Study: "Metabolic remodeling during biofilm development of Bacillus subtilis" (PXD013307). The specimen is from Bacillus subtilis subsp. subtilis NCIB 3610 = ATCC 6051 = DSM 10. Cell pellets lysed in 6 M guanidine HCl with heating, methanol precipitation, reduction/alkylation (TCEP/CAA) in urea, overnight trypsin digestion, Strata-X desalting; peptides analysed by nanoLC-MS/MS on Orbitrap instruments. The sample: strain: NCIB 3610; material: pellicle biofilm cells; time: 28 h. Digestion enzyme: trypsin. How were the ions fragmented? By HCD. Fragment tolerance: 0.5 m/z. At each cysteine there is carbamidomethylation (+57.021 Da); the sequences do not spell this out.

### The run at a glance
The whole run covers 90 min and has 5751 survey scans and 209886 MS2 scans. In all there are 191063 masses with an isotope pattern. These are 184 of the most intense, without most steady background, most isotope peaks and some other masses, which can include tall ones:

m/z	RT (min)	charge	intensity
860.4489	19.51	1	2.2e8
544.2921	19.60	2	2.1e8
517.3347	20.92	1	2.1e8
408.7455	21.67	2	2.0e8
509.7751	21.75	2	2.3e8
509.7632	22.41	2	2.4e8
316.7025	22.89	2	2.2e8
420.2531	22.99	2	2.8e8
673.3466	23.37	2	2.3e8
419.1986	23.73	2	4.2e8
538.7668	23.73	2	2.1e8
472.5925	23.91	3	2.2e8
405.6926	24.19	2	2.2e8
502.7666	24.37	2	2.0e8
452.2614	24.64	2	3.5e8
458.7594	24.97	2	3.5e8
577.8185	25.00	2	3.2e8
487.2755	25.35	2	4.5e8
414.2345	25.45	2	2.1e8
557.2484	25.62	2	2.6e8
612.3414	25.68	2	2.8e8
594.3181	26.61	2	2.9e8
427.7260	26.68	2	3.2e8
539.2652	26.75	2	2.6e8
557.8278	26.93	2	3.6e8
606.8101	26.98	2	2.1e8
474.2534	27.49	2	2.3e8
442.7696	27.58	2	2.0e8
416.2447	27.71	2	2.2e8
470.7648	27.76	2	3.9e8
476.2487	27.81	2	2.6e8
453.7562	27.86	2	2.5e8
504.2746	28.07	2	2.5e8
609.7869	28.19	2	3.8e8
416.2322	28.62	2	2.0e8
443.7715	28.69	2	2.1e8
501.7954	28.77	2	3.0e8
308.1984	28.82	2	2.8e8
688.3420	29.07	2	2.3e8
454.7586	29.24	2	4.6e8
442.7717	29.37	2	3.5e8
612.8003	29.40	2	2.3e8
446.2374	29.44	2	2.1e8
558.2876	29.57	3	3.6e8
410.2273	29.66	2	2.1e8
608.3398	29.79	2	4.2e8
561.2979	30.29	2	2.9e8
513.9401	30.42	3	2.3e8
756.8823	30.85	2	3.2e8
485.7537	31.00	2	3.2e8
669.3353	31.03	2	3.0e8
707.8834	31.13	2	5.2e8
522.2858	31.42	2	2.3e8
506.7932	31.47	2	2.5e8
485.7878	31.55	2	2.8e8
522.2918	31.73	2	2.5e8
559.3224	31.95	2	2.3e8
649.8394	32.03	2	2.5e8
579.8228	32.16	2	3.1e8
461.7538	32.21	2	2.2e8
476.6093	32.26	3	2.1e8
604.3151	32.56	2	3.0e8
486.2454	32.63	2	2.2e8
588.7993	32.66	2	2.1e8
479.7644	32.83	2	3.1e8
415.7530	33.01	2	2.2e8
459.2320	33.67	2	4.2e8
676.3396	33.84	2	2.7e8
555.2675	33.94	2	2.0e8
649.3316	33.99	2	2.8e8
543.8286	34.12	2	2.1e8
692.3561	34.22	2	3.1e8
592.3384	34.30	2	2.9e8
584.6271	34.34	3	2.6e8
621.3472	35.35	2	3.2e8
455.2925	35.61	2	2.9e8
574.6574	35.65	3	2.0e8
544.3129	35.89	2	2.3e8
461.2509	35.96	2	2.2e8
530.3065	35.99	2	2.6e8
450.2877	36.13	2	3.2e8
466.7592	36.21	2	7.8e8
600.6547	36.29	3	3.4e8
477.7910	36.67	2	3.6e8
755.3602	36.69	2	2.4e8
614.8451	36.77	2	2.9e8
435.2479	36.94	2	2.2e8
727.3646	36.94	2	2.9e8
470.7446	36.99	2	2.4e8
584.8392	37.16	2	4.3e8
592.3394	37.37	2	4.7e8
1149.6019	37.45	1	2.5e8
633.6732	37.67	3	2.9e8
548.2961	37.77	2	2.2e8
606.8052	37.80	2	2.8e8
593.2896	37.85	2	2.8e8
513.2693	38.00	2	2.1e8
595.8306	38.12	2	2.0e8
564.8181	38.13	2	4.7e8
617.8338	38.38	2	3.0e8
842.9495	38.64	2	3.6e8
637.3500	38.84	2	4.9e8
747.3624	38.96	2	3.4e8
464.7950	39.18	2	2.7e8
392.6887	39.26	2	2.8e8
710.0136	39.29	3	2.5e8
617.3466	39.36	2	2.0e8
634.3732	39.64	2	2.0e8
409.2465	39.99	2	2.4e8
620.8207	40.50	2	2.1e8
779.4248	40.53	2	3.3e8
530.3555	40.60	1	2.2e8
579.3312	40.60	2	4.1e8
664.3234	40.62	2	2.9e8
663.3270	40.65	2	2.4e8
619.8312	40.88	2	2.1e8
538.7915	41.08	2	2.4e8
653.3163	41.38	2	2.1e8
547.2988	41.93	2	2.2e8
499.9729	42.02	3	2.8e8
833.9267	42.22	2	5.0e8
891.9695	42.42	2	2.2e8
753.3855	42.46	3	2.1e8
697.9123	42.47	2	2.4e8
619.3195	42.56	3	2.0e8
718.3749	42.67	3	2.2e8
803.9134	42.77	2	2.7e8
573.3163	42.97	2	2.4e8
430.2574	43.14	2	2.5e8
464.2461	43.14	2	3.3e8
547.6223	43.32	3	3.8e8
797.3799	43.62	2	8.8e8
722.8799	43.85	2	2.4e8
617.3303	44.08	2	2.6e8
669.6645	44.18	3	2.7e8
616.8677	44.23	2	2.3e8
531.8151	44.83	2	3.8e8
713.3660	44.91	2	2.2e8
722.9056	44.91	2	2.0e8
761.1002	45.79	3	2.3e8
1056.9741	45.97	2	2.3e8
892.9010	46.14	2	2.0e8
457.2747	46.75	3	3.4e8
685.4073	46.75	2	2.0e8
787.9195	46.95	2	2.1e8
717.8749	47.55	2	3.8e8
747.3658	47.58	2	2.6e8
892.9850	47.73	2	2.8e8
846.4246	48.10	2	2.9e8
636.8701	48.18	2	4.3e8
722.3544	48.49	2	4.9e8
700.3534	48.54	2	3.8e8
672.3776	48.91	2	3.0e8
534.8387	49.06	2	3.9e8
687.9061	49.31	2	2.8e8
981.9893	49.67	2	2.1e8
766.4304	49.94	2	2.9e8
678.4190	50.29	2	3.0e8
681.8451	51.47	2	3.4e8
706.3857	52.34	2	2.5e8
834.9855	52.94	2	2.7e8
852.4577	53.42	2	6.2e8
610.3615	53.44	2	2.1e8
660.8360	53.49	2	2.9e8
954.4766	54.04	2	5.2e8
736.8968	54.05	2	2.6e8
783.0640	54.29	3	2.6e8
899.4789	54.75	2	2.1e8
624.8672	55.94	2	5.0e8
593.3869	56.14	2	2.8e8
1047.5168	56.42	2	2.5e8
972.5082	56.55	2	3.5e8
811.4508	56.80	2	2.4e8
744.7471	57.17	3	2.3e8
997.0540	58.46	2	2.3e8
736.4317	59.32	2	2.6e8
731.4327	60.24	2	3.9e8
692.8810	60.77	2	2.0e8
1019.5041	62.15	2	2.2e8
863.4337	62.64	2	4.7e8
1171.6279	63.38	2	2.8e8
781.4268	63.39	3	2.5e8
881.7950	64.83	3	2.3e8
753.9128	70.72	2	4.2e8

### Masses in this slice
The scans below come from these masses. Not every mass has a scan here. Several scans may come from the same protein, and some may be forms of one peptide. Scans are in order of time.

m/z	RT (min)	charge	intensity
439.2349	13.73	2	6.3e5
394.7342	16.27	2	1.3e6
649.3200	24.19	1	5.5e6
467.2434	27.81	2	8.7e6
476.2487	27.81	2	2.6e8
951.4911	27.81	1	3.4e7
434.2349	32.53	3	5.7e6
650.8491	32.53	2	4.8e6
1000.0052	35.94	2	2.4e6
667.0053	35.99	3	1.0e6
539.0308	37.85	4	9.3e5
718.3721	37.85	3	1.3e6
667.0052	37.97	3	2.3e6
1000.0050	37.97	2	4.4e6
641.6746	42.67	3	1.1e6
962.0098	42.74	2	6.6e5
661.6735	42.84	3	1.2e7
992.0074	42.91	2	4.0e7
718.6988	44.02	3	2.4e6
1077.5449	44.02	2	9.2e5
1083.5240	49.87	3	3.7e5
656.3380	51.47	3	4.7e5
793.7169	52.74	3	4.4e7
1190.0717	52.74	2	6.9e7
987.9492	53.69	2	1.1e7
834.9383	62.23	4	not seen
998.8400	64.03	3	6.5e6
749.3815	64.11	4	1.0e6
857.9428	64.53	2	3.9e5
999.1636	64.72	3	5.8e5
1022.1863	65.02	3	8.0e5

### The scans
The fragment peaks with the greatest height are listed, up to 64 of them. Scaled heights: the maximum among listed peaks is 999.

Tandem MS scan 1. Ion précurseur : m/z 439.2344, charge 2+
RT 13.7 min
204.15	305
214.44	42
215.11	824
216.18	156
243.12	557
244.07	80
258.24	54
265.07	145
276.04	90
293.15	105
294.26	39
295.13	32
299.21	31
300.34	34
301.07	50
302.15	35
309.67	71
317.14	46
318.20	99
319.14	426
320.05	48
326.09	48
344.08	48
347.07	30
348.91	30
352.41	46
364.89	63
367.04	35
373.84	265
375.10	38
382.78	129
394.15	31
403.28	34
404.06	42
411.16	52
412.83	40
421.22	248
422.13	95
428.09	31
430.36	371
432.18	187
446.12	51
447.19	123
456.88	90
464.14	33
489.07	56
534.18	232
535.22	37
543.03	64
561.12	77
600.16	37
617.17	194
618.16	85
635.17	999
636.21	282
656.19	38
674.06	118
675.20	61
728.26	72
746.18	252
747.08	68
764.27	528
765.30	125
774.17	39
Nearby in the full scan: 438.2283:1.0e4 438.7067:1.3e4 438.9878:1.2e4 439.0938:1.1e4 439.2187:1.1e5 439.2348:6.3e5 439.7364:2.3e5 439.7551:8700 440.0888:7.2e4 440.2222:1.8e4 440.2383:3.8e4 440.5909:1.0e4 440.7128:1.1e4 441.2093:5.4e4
What it could be:
1. IETSKDGK, probability 0.99
Labelled peaks: 204.15 y2; 215.11 a2; 243.12 b2; 301.07 y3-H2O; 318.20 y6²⁺; 319.14 y3; 326.09 b3-H2O; 344.08 b3; 382.78 y7²⁺; 430.36 parent-H2O²⁺; 447.19 y4; 534.18 y5; 535.22 y5 iso1; 617.17 y6-H2O; 618.16 y6-H2O iso1; 635.17 y6; 636.21 y6 iso1; 656.19 b6-H2O; 674.06 b6; 675.20 b6 iso1; 764.27 y7; 765.30 y7 iso1

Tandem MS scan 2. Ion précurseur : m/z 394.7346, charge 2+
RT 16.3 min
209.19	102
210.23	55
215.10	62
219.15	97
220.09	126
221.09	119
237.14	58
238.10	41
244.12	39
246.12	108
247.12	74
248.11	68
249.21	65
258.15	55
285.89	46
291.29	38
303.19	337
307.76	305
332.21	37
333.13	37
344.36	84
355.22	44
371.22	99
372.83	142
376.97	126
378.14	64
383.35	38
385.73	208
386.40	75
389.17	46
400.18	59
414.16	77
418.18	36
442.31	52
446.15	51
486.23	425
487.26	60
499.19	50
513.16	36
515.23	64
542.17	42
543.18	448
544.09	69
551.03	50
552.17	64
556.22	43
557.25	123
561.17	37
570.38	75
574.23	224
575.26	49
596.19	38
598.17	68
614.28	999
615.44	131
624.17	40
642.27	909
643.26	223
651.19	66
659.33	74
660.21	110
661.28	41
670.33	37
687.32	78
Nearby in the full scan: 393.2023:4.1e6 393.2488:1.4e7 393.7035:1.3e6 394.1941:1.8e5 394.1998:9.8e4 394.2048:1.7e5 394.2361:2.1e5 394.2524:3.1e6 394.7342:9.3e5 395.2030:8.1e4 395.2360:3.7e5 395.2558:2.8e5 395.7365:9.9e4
What it could be:
1. TIRDGVK, probability 0.99
Labelled peaks: 215.10 b2; 246.12 y2; 303.19 y3; 344.36 y6²⁺; 371.22 b3; 385.73 parent-H2O²⁺; 400.18 y4-H2O; 418.18 y4; 486.23 b4; 487.26 b4 iso1; 543.18 b5; 544.09 b5 iso1; 556.22 y5-H2O; 557.25 y5-NH3; 574.23 y5; 575.26 y5 iso1; 642.27 b6; 643.26 b6 iso1; 670.33 y6-NH3; 687.32 y6

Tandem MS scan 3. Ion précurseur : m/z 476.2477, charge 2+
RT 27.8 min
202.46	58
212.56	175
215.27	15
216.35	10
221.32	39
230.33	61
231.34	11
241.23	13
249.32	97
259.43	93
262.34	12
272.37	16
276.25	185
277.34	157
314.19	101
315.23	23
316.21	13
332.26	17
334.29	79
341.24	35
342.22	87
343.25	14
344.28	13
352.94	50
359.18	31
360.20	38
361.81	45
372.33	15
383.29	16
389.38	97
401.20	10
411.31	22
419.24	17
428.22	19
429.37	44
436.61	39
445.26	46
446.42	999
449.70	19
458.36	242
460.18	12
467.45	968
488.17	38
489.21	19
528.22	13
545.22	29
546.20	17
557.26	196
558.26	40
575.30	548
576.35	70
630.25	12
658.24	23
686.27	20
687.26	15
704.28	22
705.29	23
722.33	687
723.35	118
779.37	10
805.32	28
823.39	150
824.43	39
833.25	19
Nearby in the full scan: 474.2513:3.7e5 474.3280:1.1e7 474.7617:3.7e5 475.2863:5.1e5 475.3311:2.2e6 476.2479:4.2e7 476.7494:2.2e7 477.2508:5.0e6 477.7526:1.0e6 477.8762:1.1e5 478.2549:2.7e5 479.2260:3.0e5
What it could be:
1. QTFEGLTR, probability 0.99
Labelled peaks: 230.33 b2; 276.25 y2; 359.18 b3-H2O; 360.20 b3-NH3; 361.81 y6²⁺; 389.38 y3; 429.37 y4-NH3; 446.42 y4; 467.45 parent-H2O²⁺; 488.17 b4-H2O; 545.22 b5-H2O; 557.26 y5-H2O; 575.30 y5; 576.35 y5 iso1; 722.33 y6; 723.35 y6 iso1; 823.39 y7; 824.43 y7 iso1

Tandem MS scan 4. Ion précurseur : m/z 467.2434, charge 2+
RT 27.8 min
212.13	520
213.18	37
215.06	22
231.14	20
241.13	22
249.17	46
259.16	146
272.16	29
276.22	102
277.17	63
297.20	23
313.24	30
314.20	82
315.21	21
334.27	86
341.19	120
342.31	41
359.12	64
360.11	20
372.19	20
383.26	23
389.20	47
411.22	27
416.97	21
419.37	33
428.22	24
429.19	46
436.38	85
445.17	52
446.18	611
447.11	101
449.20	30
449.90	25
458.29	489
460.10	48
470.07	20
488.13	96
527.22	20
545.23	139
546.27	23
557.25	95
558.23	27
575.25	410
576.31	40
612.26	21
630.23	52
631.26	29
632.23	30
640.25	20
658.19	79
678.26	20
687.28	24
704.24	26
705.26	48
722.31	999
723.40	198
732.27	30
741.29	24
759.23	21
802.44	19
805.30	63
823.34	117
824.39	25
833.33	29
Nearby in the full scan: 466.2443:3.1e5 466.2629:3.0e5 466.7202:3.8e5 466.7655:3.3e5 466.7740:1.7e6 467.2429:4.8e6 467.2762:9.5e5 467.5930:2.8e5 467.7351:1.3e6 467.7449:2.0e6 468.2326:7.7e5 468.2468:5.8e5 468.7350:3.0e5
Against scan 3, this peptide measures about 18.01 Da lighter. Recurring here: scan 3's y2, y3, y4, y5 and y6. Moved by the same mass: that scan's b2 to 212.13, y7 to 805.30.
What it could be:
1. QT[-18.0106]FEGLTR, probability 0.85
Labelled peaks: 212.13 b2; 259.16 y2-NH3; 276.22 y2; 341.19 b3-H2O; 359.12 b3; 360.11 b3 iso1; 372.19 y3-NH3; 389.20 y3; 428.22 y4-H2O; 429.19 y4-NH3; 446.18 y4; 447.11 y4 iso1; 458.29 parent-H2O²⁺; 470.07 b4-H2O; 488.13 b4; 527.22 b5-H2O; 545.23 b5; 546.27 b5 iso1; 557.25 y5-H2O; 575.25 y5; 576.31 y5 iso1; 630.23 a6; 640.25 b6-H2O; 658.19 b6; 705.26 y6-NH3; 722.31 y6; 723.40 y6 iso1; 741.29 b7-H2O; 759.23 b7; 805.30 y7

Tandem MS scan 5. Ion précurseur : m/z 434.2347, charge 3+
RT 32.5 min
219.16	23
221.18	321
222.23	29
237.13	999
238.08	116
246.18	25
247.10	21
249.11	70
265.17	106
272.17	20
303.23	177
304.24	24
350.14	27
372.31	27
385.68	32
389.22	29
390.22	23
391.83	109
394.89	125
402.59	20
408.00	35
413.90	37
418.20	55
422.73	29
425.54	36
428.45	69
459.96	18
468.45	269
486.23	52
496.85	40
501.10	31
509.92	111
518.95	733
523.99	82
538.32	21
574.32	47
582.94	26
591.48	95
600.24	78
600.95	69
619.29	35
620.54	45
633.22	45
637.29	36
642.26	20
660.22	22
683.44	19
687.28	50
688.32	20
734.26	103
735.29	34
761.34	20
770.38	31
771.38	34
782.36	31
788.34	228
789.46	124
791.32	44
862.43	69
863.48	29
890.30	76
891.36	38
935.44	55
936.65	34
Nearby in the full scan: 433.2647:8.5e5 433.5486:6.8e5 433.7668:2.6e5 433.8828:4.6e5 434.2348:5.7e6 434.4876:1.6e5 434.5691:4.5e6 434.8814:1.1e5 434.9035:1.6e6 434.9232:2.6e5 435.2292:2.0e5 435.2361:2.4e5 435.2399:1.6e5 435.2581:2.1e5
Against scan 2, this peptide measures about 512.23 Da heavier. Recurring here: that scan's y2, y3, y4, y5 and y6. Moved by the same mass, divided by the ion's charge: that scan's y6²⁺ to 600.24 (y10²⁺ here).
What it could be:
1. TYTFTIRDGVK, probability 0.99
Labelled peaks: 237.13 a2; 246.18 y2; 265.17 b2; 303.23 y3; 394.89 y7²⁺; 418.20 y4; 468.45 y8²⁺; 509.92 y9-H2O²⁺; 518.95 y9²⁺; 574.32 y5; 591.48 y10-H2O²⁺; 600.24 y10²⁺; 687.28 y6; 688.32 y6 iso1; 788.34 y7; 789.46 y7 iso1; 935.44 y8

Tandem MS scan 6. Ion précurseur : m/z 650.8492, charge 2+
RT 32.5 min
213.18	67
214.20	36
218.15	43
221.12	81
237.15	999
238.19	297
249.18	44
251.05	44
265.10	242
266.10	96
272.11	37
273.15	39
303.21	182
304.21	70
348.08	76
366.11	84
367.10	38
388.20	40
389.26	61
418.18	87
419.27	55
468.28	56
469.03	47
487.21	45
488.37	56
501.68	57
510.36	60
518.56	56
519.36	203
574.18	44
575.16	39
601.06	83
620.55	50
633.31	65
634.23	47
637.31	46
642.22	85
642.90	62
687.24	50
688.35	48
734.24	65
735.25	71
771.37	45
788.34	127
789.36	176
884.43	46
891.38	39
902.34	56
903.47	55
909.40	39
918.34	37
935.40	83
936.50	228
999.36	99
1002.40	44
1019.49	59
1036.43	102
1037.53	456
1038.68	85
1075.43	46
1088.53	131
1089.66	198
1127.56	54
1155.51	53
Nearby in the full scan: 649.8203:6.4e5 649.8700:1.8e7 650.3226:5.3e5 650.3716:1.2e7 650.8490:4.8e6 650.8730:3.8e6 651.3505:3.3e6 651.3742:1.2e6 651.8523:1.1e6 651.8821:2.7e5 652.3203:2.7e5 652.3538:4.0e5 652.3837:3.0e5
Same neutral mass as scan 5, in a different charge state and at about the same time. Recurring here: that scan's b2, y3, y4, y5, y6, y7, y8 and y8²⁺.
What it could be:
1. TYTFTIRDGVK, probability 0.99
Labelled peaks: 237.15 a2; 265.10 b2; 303.21 y3; 348.08 b3-H2O; 366.11 b3; 418.18 y4; 468.28 y8²⁺; 574.18 y5; 687.24 y6; 771.37 y7-NH3; 788.34 y7; 935.40 y8; 1019.49 y9-NH3; 1036.43 y9; 1037.53 b9-H2O; 1038.68 b9-H2O iso1

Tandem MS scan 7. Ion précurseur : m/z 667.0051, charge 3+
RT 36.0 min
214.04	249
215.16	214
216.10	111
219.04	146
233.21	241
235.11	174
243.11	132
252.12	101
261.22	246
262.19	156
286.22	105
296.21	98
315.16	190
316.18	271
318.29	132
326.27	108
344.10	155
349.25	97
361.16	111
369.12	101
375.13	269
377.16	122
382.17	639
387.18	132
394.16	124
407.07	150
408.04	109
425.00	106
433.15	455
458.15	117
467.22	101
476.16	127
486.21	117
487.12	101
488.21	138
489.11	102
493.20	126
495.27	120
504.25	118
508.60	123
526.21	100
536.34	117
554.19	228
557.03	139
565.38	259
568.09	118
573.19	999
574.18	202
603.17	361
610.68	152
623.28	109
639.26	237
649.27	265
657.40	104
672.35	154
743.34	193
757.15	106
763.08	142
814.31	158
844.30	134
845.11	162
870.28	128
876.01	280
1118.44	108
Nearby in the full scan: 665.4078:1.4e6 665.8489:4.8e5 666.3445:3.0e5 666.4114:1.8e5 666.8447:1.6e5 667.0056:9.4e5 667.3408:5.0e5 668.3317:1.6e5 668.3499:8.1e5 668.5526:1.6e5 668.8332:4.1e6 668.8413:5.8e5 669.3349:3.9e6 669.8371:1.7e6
What it could be:
1. NVTQGEQIPAM[+15.9949]AAVPPTMK, probability 0.99
Labelled peaks: 214.04 b2; 315.16 b3; 361.16 y3-H2O; 458.15 y4-H2O; 476.16 y4; 565.38 y11²⁺; 573.19 y5; 574.18 y5 iso1; 672.35 y6; 743.34 y7; 814.31 y8; 870.28 b8

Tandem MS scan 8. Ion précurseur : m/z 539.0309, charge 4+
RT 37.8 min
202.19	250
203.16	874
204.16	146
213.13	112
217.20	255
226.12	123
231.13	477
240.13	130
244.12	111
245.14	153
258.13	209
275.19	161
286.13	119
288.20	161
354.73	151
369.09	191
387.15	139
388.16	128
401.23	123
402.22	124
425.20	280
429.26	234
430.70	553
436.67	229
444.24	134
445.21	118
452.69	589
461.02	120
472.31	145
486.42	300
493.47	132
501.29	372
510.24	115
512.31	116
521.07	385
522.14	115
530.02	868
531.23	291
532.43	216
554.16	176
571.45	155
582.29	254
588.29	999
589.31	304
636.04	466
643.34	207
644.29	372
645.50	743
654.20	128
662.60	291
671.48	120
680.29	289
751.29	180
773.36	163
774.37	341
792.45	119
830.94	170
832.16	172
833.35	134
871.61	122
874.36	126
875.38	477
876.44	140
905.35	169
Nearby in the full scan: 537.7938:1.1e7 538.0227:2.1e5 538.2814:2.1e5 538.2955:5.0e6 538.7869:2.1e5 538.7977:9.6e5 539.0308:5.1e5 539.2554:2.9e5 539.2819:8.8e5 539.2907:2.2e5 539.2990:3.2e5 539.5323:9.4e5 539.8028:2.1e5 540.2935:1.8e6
What it could be:
1. TEPFSLHPGLANDSVSGGVIR, probability 0.99
Labelled peaks: 203.16 a2; 213.13 b2-H2O; 231.13 b2; 288.20 y2; 387.15 y3; 444.24 y4; 501.29 y5; 588.29 y6; 589.31 y6 iso1; 671.48 y14²⁺; 774.37 y8

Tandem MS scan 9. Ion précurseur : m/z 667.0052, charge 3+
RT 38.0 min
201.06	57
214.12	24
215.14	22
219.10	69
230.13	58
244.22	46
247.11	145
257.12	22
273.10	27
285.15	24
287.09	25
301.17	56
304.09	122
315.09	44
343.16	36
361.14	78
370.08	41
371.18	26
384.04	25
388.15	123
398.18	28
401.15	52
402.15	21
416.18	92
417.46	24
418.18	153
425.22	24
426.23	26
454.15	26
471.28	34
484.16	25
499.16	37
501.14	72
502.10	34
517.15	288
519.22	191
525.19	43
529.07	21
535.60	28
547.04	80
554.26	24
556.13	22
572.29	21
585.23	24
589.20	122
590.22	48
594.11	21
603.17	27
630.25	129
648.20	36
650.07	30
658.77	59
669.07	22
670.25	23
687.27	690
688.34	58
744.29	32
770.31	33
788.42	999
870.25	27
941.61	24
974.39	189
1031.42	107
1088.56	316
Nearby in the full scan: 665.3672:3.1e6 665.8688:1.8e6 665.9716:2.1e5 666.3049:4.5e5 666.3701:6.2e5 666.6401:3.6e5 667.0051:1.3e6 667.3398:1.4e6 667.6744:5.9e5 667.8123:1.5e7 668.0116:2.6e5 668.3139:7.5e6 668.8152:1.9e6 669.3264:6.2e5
What it could be:
1. NVTQGEQIPAMAAVPPTM[+15.9949]K, probability 0.90
Labelled peaks: 214.12 b2; 247.11 y4²⁺; 287.09 a3; 315.09 b3; 416.18 y8²⁺; 425.22 b4-H2O; 426.23 b4-NH3; 517.15 y10²⁺; 572.29 y5-NH3; 589.20 y5; 590.22 y5 iso1

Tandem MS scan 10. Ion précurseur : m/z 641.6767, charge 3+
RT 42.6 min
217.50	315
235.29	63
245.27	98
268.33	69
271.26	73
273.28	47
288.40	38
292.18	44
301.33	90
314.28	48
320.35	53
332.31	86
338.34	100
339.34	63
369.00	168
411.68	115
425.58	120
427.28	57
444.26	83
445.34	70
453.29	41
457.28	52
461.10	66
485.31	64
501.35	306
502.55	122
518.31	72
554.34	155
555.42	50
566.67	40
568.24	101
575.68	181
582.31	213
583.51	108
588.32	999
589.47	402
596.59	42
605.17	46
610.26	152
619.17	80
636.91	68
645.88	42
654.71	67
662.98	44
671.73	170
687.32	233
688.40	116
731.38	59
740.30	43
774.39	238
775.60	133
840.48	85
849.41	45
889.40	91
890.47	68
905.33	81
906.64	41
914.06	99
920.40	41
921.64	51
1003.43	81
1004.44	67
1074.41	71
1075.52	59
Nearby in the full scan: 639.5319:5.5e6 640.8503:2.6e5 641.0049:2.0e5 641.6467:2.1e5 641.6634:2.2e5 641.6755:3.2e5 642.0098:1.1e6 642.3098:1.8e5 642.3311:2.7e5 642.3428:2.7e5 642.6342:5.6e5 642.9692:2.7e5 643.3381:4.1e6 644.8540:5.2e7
Compared with scan 8, this peptide measures about 230.09 Da lighter. Recurring here: scan 8's y4, y5, y6, y8 and y14²⁺.
What it could be:
1. PFSLHPGLANDSVSGGVIR, probability 0.99
Labelled peaks: 245.27 b2; 271.26 y2-NH3; 332.31 b3; 369.00 b7²⁺; 425.58 b8²⁺; 444.26 y4; 501.35 y5; 554.34 a5 or y17-H2O³⁺; 575.68 b11²⁺; 582.31 b5; 583.51 b5 iso1; 588.32 y6; 589.47 y6 iso1; 610.26 b12-NH3²⁺ or b12-H2O²⁺; 619.17 b12²⁺; 671.73 y14²⁺; 687.32 y7; 688.40 y7 iso1; 774.39 y8; 849.41 b8; 889.40 y9; 920.40 b9; 1003.43 y10; 1074.41 y11; 1075.52 y11 iso1

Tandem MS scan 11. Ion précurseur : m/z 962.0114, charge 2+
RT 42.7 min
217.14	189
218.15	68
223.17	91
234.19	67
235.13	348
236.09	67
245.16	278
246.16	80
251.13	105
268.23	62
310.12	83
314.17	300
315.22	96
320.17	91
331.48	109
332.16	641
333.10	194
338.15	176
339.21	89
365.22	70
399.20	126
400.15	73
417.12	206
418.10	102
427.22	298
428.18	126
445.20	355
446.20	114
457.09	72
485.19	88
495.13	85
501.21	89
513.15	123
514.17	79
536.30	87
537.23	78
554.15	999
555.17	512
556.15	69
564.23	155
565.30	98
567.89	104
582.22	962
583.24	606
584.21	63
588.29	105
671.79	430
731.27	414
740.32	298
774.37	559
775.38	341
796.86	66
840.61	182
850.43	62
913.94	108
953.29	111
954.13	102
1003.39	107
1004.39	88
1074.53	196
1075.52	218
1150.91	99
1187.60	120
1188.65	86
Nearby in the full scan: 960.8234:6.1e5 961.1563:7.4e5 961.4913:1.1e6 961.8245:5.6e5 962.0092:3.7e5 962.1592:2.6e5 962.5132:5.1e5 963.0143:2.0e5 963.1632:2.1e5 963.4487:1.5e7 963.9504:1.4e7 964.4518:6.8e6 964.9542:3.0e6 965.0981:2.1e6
The same neutral mass as scan 10, in a different charge state and at about the same time. Recurring here: that scan's b3, b5, y5, y6, y8, y10, y11 and y14²⁺.
What it could be:
1. PFSLHPGLANDSVSGGVIR, probability 0.99
Labelled peaks: 217.14 a2; 245.16 b2; 314.17 b3-H2O; 332.16 b3; 417.12 a4; 427.22 b4-H2O or y4-NH3; 445.20 b4; 446.20 b4 iso1; 501.21 y5; 564.23 b5-H2O; 582.22 b5; 588.29 y6; 671.79 y14²⁺; 740.32 b15²⁺ or y15²⁺; 774.37 y8; 775.38 y8 iso1; 796.86 y16²⁺; 1003.39 y10; 1074.53 y11; 1187.60 y12; 1188.65 y12 iso1

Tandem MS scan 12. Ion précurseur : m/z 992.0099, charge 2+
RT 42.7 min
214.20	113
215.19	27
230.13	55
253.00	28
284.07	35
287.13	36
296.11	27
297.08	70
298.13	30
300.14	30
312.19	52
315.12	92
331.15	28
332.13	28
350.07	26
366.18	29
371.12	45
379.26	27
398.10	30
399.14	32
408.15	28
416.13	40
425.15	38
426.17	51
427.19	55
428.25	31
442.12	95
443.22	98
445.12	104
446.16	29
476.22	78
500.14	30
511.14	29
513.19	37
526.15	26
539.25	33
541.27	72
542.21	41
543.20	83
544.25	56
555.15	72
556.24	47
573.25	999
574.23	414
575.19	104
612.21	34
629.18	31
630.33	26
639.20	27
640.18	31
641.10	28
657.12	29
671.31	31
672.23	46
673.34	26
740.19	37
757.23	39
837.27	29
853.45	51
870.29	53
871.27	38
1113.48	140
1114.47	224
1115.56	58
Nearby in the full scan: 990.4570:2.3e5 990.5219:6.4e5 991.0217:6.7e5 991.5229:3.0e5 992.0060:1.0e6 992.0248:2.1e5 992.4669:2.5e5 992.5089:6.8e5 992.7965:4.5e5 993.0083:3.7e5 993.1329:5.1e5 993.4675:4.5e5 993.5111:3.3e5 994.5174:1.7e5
Against scan 7, the neutral mass is about 15.99 Da lighter. Shared peaks include scan 7's b2, b3, b8, y4, y5 and y6.
What it could be:
1. NVTQGEQIPAMAAVPPTMK, probability 0.99
Labelled peaks: 214.20 b2; 287.13 a3; 297.08 b3-H2O; 315.12 b3; 379.26 y3; 425.15 b4-H2O; 426.17 b4-NH3; 443.22 b4; 476.22 y4; 500.14 b5; 573.25 y5; 574.23 y5 iso1; 612.21 b6-NH3; 629.18 b6; 672.23 y6; 673.34 y6 iso1; 740.19 b7-NH3; 757.23 b7; 853.45 b8-NH3; 870.29 b8; 871.27 b8 iso1; 1113.48 y11

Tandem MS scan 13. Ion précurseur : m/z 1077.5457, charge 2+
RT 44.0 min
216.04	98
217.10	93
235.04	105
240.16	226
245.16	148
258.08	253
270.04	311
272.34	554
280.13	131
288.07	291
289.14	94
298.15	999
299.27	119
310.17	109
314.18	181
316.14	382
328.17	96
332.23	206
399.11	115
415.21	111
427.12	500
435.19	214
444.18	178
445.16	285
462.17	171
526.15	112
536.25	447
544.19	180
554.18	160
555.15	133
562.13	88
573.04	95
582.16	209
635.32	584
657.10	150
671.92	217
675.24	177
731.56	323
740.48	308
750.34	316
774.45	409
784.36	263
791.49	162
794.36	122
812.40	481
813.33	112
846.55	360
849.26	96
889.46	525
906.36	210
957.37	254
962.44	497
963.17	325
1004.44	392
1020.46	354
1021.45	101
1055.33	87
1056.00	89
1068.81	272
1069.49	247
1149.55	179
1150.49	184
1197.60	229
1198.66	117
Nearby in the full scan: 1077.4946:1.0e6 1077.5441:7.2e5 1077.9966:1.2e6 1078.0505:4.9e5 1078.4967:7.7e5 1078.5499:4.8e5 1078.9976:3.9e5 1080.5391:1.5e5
Against scan 8, the neutral mass is about 0.98 Da heavier. The peaks in common include that scan's y2, y4, y8 and y14²⁺.
What it could be:
1. TEPFSLHPGLAN[+0.9840]DSVSGGVIR, probability 0.98
Labelled peaks: 288.07 y2; 310.17 b3-H2O; 328.17 b3; 444.18 y4; 544.19 b5-H2O; 562.13 b5; 671.92 y14²⁺; 675.24 b6; 740.48 y15²⁺; 774.45 y8; 784.36 a7; 794.36 b7-H2O; 812.40 b7; 813.33 b7 iso1; 889.46 y9; 962.44 y19²⁺; 1004.44 y10; 1068.81 parent-H2O²⁺; 1150.49 b11

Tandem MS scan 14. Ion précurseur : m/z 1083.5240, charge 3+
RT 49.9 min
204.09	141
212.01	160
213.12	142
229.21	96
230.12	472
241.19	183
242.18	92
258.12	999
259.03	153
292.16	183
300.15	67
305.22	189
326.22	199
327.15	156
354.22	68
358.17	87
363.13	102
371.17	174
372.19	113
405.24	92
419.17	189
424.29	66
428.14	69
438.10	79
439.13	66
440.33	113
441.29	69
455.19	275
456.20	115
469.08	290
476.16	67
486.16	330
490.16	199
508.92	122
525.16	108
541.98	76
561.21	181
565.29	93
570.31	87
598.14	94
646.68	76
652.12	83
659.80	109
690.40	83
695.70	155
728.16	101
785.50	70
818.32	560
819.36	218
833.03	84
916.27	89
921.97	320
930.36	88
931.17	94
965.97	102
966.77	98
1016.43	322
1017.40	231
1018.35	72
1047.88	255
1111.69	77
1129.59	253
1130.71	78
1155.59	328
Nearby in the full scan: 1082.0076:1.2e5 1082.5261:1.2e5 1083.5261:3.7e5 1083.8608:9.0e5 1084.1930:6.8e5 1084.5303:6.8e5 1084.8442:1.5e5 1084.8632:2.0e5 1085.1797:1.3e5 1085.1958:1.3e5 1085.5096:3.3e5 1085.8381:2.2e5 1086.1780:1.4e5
What it could be:
1. WALDPNNESQYAYQLYYIK[+70.0419]GAEAANTGK, probability 0.90
Labelled peaks: 204.09 y2; 230.12 a2; 258.12 b2; 305.22 y3; 371.17 b3; 419.17 y4; 486.16 b4; 490.16 y5; 508.92 y10²⁺; 561.21 y6; 565.29 y11²⁺ or b5-H2O; 646.68 y12²⁺; 690.40 y7; 818.32 y9; 819.36 y9 iso1; 921.97 y24³⁺; 930.36 y16²⁺; 965.97 y17²⁺; 1016.43 y10; 1017.40 y10 iso1; 1129.59 y11; 1130.71 y11 iso1

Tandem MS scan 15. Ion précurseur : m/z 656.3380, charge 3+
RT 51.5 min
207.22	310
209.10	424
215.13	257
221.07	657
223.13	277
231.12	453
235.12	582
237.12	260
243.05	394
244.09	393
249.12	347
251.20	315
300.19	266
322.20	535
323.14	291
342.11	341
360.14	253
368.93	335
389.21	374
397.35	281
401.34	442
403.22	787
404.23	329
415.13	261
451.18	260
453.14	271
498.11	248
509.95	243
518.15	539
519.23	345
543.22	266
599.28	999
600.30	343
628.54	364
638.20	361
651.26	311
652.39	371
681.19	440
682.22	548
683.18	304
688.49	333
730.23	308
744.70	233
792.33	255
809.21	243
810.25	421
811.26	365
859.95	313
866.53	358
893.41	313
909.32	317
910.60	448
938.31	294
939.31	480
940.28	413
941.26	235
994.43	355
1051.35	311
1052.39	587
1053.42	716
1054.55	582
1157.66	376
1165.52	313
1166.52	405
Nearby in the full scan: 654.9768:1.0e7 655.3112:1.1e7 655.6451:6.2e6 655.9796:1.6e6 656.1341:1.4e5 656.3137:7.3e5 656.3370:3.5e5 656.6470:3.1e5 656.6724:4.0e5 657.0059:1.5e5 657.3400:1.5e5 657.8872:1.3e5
What it could be:
1. FTELTAFYTYMPINKK, probability 0.99
Labelled peaks: 221.07 a2; 249.12 b2; 300.19 y5²⁺; 360.14 b3-H2O; 389.21 y3; 498.11 y8²⁺; 599.28 y5; 600.30 y5 iso1; 688.49 y11²⁺; 730.23 y6; 792.33 b7-H2O; 810.25 b7; 859.95 y14²⁺; 893.41 y7; 910.60 y15²⁺; 994.43 y8; 1157.66 y9

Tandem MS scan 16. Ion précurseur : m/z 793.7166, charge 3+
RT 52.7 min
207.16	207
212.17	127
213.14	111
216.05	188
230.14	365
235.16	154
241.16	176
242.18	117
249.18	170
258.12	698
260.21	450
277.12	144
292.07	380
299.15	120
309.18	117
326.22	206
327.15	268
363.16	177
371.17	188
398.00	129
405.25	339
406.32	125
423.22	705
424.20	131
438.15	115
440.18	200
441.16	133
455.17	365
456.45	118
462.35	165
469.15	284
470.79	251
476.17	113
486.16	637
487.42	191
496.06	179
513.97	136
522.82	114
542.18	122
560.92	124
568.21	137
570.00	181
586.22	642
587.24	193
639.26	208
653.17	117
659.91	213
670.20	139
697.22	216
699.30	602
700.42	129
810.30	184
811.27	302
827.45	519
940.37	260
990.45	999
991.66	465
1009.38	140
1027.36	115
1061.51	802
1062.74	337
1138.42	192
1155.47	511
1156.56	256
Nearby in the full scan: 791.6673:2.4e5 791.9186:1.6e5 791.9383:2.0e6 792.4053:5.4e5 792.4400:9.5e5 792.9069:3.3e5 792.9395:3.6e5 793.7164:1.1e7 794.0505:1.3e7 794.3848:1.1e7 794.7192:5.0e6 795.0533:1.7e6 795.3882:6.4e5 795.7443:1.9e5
Against scan 14, the neutral mass is about 869.42 Da lighter. The peaks in common include scan 14's b2, b3 and b4. Shifted by that mass, divided by the ion's charge: that scan's y11 to 260.21 (y2 here), y12²⁺ to 212.17 (y3²⁺ here).
What it could be:
1. WALDPNNESQYAYQLYYIK, probability 0.99
Labelled peaks: 212.17 y3²⁺; 230.14 a2; 258.12 b2; 260.21 y2; 371.17 b3; 405.25 y3-H2O; 406.32 y3-H2O iso1; 423.22 y3; 424.20 y3 iso1; 486.16 b4; 568.21 y4-H2O; 586.22 y4; 587.24 y4 iso1; 659.91 b11²⁺; 697.22 b6; 699.30 y5; 700.42 y5 iso1; 811.27 b7; 827.45 y6; 940.37 b8; 990.45 y7; 1009.38 b9-H2O; 1027.36 b9; 1061.51 y8; 1155.47 b10; 1156.56 b10 iso1

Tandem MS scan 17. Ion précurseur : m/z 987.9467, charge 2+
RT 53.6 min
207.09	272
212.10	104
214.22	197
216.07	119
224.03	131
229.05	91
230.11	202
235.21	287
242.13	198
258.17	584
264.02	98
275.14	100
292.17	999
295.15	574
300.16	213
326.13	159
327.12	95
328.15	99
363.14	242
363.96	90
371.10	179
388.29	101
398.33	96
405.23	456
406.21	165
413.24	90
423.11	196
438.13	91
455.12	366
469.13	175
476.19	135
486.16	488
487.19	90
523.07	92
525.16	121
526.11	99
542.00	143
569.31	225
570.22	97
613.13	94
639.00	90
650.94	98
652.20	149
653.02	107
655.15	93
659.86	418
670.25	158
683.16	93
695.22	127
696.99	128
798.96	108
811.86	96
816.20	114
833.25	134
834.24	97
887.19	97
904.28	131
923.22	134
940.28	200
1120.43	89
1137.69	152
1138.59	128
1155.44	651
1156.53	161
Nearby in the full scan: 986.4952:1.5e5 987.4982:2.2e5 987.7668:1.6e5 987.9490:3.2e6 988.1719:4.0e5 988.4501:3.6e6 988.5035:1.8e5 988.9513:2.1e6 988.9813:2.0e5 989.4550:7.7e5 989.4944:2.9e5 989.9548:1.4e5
Against scan 16, this peptide measures about 404.25 Da lighter. Shared peaks include scan 16's b2, b3, b4, b8 and b10. Shifted by that mass: that scan's y5 to 295.15 (y2 here), y6 to 423.11 (y3 here).
What it could be:
1. WALDPNNESQYAYQLY, probability 0.99
Labelled peaks: 230.11 a2; 258.17 b2; 295.15 y2; 371.10 b3; 405.23 y3-H2O; 406.21 y3-H2O iso1; 423.11 y3; 486.16 b4; 487.19 b4 iso1; 940.28 b8; 1155.44 b10; 1156.53 b10 iso1

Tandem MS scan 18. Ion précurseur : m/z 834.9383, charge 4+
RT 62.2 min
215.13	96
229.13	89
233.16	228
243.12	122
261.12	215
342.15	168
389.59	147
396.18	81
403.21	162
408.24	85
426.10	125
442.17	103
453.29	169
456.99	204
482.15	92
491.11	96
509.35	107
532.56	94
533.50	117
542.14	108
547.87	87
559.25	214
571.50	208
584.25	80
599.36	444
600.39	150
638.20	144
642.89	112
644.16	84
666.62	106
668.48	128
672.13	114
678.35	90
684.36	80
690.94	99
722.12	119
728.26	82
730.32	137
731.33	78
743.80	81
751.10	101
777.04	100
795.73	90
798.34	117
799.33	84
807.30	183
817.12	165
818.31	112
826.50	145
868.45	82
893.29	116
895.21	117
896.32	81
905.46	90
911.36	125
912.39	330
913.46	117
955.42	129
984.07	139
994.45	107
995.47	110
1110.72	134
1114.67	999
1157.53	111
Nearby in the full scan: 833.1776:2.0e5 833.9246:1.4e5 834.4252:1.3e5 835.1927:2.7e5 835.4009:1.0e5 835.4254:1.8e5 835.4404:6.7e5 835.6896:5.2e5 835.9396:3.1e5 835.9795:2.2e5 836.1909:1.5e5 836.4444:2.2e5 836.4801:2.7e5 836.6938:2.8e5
Compared with scan 15, this peptide measures about 1369.73 Da heavier. Shared peaks include scan 15's y5, y6, y8 and y9.
What it could be:
1. TLKVELNNPTPYFTELTAFYTYMPINKK, probability 0.98
Labelled peaks: 215.13 b2; 442.17 b4; 456.99 b8²⁺; 571.50 b5; 599.36 y5; 600.39 y5 iso1; 684.36 b6; 730.32 y6; 731.33 y6 iso1; 777.04 y19³⁺; 798.34 b7; 912.39 b8; 913.46 b8 iso1; 984.07 y16²⁺; 994.45 y8; 1110.72 b10; 1157.53 y9

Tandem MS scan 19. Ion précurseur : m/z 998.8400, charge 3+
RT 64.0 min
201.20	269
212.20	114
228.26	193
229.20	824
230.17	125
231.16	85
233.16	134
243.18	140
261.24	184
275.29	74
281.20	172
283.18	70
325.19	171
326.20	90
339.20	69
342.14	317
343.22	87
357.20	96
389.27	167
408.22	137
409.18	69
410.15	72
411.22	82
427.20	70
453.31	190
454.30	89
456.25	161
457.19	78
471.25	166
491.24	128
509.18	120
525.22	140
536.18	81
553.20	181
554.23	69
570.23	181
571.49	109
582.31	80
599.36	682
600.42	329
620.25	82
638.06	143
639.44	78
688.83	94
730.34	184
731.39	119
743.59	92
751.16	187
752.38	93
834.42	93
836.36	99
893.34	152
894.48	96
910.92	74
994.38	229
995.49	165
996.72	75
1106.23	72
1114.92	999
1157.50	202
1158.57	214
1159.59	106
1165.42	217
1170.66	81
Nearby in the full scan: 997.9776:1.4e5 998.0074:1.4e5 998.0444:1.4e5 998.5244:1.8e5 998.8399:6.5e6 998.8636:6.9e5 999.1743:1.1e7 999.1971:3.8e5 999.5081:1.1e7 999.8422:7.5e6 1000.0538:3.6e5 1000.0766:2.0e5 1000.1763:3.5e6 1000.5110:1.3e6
Against scan 18, this peptide measures about 342.23 Da lighter. Recurring here: scan 18's y5, y6, y8 and y9. Shifted by that mass: that scan's b5 to 229.20 (b2 here), b6 to 342.14 (b3 here), b7 to 456.25 (b4 here), b8 to 570.23 (b5 here).
What it could be:
1. VELNNPTPYFTELTAFYTYMPINKK, probability 0.99
Labelled peaks: 201.20 a2; 229.20 b2; 275.29 y2; 342.14 b3; 389.27 y3; 456.25 b4; 553.20 b5-NH3; 554.23 b5-NH3 iso1; 570.23 b5; 582.31 y5-NH3; 599.36 y5; 600.42 y5 iso1; 730.34 y6; 893.34 y7; 894.48 y7 iso1; 994.38 y8; 995.49 y8 iso1; 1157.50 y9; 1158.57 b10-NH3; 1159.59 b10-NH3 iso1

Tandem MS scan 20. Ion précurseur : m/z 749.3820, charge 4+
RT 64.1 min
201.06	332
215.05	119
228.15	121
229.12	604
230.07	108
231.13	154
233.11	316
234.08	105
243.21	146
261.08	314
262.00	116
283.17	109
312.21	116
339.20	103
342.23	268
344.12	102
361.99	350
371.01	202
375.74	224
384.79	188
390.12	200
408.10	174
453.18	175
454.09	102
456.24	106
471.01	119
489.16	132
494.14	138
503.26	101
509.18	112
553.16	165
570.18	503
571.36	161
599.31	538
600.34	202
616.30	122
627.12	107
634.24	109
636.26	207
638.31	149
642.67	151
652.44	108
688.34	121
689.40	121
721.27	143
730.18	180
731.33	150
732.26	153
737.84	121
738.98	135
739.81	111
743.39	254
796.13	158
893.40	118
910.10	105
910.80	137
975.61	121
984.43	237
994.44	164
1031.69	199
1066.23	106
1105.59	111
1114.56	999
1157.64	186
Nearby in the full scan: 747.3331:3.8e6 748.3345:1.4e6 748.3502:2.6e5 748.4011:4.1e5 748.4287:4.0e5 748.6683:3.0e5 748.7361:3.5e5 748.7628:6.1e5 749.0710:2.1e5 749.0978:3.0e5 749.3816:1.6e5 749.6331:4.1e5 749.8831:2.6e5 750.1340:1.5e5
Same neutral mass as scan 19, in a different charge state and at about the same time. The peaks in common include that scan's b2, b3, b4, b5, y5, y7, y8 and y9.
What it could be:
1. VELNNPTPYFTELTAFYTYMPINKK, probability 0.98
Labelled peaks: 201.06 a2; 229.12 b2; 342.23 b3; 456.24 b4; 553.16 b5-NH3; 570.18 b5; 571.36 b5 iso1; 599.31 y5; 600.34 y5 iso1; 688.34 y11²⁺; 738.98 y12²⁺; 893.40 y7; 984.43 y16²⁺; 994.44 y8; 1157.64 y9

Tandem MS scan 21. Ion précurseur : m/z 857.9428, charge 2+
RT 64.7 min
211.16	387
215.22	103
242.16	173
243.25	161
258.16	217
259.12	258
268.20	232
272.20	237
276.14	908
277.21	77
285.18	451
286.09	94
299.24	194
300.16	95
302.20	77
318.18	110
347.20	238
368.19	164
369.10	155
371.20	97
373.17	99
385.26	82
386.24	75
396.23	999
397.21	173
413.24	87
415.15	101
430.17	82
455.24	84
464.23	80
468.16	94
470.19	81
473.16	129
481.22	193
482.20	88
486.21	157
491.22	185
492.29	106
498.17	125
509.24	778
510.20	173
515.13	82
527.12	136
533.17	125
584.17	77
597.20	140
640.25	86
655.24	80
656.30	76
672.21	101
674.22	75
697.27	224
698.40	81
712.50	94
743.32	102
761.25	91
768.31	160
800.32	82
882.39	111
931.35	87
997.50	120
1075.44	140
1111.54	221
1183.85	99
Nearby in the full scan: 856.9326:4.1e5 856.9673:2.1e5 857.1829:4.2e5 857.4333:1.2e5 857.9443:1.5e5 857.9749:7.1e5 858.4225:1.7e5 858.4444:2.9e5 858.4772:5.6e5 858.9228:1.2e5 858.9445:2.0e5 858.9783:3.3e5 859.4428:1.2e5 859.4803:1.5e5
What it could be:
1. FQAGELDWAGLPLGQL, probability 0.99
Labelled peaks: 242.16 y2-H2O; 258.16 b2-H2O; 259.12 b2-NH3; 276.14 b2; 347.20 b3; 413.24 y4-NH3; 430.17 y4; 509.24 y5-H2O; 510.20 y5-H2O iso1; 515.13 b5-H2O; 527.12 y5; 533.17 b5; 640.25 y6; 697.27 y7; 698.40 y7 iso1; 743.32 b7-H2O; 761.25 b7; 768.31 y8; 1075.44 b10

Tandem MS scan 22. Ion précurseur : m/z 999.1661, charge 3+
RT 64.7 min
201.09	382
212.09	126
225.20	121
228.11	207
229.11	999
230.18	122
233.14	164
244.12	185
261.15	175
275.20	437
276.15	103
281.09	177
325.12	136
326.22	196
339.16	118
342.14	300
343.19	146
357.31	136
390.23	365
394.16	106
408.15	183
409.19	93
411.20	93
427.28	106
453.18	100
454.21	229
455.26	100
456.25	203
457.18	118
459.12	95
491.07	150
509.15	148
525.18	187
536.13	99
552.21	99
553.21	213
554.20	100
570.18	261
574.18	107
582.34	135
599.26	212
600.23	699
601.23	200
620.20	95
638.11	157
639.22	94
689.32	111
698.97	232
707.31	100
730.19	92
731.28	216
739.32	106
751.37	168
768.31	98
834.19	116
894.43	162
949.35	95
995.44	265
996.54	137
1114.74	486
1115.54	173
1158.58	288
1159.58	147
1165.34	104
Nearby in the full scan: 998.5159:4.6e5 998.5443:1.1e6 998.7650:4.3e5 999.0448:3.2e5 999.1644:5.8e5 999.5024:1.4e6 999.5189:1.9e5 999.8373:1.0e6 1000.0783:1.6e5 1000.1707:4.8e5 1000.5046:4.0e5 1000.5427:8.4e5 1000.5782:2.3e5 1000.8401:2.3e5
Against scan 20, this peptide measures about 0.98 Da heavier. The peaks in common include that scan's b2, b3, b4, b5 and y12²⁺.
What it could be:
1. VELNNPTPYFTELTAFYTYMPIN[+0.9840]KK, probability 0.95
Labelled peaks: 201.09 a2; 229.11 b2; 275.20 y2; 342.14 b3; 390.23 y3; 456.25 b4; 552.21 b5-H2O; 553.21 b5-NH3; 554.20 b5-NH3 iso1; 570.18 b5; 582.34 y5-H2O; 600.23 y5; 601.23 y5 iso1; 731.28 y6; 739.32 y12²⁺; 768.31 b7; 894.43 y7; 995.44 y8; 996.54 y8 iso1; 1114.74 y18²⁺; 1158.58 y9; 1159.58 y9 iso1; 1165.34 y19²⁺

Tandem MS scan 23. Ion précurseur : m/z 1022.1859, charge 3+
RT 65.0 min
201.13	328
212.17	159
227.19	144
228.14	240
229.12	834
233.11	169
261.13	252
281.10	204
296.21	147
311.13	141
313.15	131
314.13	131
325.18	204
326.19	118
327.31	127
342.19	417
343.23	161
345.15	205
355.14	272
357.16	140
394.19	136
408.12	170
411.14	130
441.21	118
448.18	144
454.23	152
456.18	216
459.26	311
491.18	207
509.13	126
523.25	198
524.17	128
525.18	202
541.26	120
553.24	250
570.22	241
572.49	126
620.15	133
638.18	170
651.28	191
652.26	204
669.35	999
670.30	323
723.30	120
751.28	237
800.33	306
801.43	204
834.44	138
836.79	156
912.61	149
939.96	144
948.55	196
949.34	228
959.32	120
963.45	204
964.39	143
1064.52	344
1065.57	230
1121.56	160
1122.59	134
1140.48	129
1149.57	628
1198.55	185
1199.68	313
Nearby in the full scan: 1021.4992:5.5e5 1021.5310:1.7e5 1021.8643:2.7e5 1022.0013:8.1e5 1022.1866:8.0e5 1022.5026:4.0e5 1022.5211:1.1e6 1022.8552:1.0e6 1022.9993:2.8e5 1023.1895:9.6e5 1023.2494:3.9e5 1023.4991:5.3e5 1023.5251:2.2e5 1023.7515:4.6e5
Against scan 20, this peptide measures about 70.04 Da heavier. Shared peaks include scan 20's b2, b3, b4 and b5. Shifted by that mass, divided by the ion's charge: scan 20's y5 to 669.35, y7 to 963.45, y8 to 1064.52, y11²⁺ to 723.30.
What it could be:
1. VELNNPTPYFTELTAFYTYMPINK[+70.0419]K, probability 0.70
2. VELNNPTPYFTELTAFYTYMPINKK[+70.0419], probability 0.15
The fragments leave the site open.
Labelled peaks, assuming the first: 201.13 a2; 229.12 b2; 342.19 b3; 345.15 y2; 441.21 y3-H2O; 456.18 b4; 459.26 y3; 553.24 b5-NH3; 570.22 b5; 669.35 y5; 670.30 y5 iso1; 723.30 y11²⁺; 800.33 y6; 801.43 y6 iso1; 963.45 y7; 964.39 y7 iso1; 1064.52 y8; 1065.57 y8 iso1; 1149.57 y18²⁺; 1198.55 b20²⁺; 1199.68 y19²⁺

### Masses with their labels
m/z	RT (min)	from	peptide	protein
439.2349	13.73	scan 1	IETSKDGK	oppA
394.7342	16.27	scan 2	TIRDGVK	oppA
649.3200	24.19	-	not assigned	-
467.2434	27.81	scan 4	QT[-18.0106]FEGLTR	oppA
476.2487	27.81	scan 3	QTFEGLTR	oppA
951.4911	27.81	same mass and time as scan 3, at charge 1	QTFEGLTR	oppA
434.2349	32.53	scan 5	TYTFTIRDGVK	oppA
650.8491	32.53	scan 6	TYTFTIRDGVK	oppA
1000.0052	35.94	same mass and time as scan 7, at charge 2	NVTQGEQIPAM[+15.9949]AAVPPTMK	a variant or close relative of oppA
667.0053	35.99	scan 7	NVTQGEQIPAM[+15.9949]AAVPPTMK	a variant or close relative of oppA
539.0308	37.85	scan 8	TEPFSLHPGLANDSVSGGVIR	oppA
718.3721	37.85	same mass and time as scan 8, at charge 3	TEPFSLHPGLANDSVSGGVIR	oppA
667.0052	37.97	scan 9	NVTQGEQIPAMAAVPPTM[+15.9949]K	a variant or close relative of oppA
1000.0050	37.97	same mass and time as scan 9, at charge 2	NVTQGEQIPAMAAVPPTM[+15.9949]K	a variant or close relative of oppA
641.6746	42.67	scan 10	PFSLHPGLANDSVSGGVIR	oppA
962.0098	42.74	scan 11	PFSLHPGLANDSVSGGVIR	oppA
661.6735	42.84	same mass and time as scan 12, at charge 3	NVTQGEQIPAMAAVPPTMK	a variant or close relative of oppA
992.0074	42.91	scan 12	NVTQGEQIPAMAAVPPTMK	a variant or close relative of oppA
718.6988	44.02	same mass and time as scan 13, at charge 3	TEPFSLHPGLAN[+0.9840]DSVSGGVIR	oppA
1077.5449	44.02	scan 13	TEPFSLHPGLAN[+0.9840]DSVSGGVIR	oppA
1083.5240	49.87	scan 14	WALDPNNESQYAYQLYYIK[+70.0419]GAEAANTGK	oppA
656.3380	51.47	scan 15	FTELTAFYTYMPINKK	a variant or close relative of oppA
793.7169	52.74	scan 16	WALDPNNESQYAYQLYYIK	oppA
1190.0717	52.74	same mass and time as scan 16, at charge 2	WALDPNNESQYAYQLYYIK	oppA
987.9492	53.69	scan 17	WALDPNNESQYAYQLY	oppA
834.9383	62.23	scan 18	TLKVELNNPTPYFTELTAFYTYMPINKK	a variant or close relative of oppA
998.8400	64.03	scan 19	VELNNPTPYFTELTAFYTYMPINKK	a variant or close relative of oppA
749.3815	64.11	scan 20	VELNNPTPYFTELTAFYTYMPINKK	a variant or close relative of oppA
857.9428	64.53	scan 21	FQAGELDWAGLPLGQL	a variant or close relative of oppA
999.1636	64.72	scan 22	VELNNPTPYFTELTAFYTYMPIN[+0.9840]KK	a variant or close relative of oppA
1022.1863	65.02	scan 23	VELNNPTPYFTELTAFYTYMPINK[+70.0419]K (site uncertain)	a variant or close relative of oppA

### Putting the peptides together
- Scans 1, 2, 3, 4, 5, 6, 7, 8, 9, 10, 11, 12, 13, 14, 15, 16, 17, 18, 19, 20, 21, 22 and 23: 14 peptides of Oligopeptide-binding protein OppA (oppA, P24141) or of its close relatives.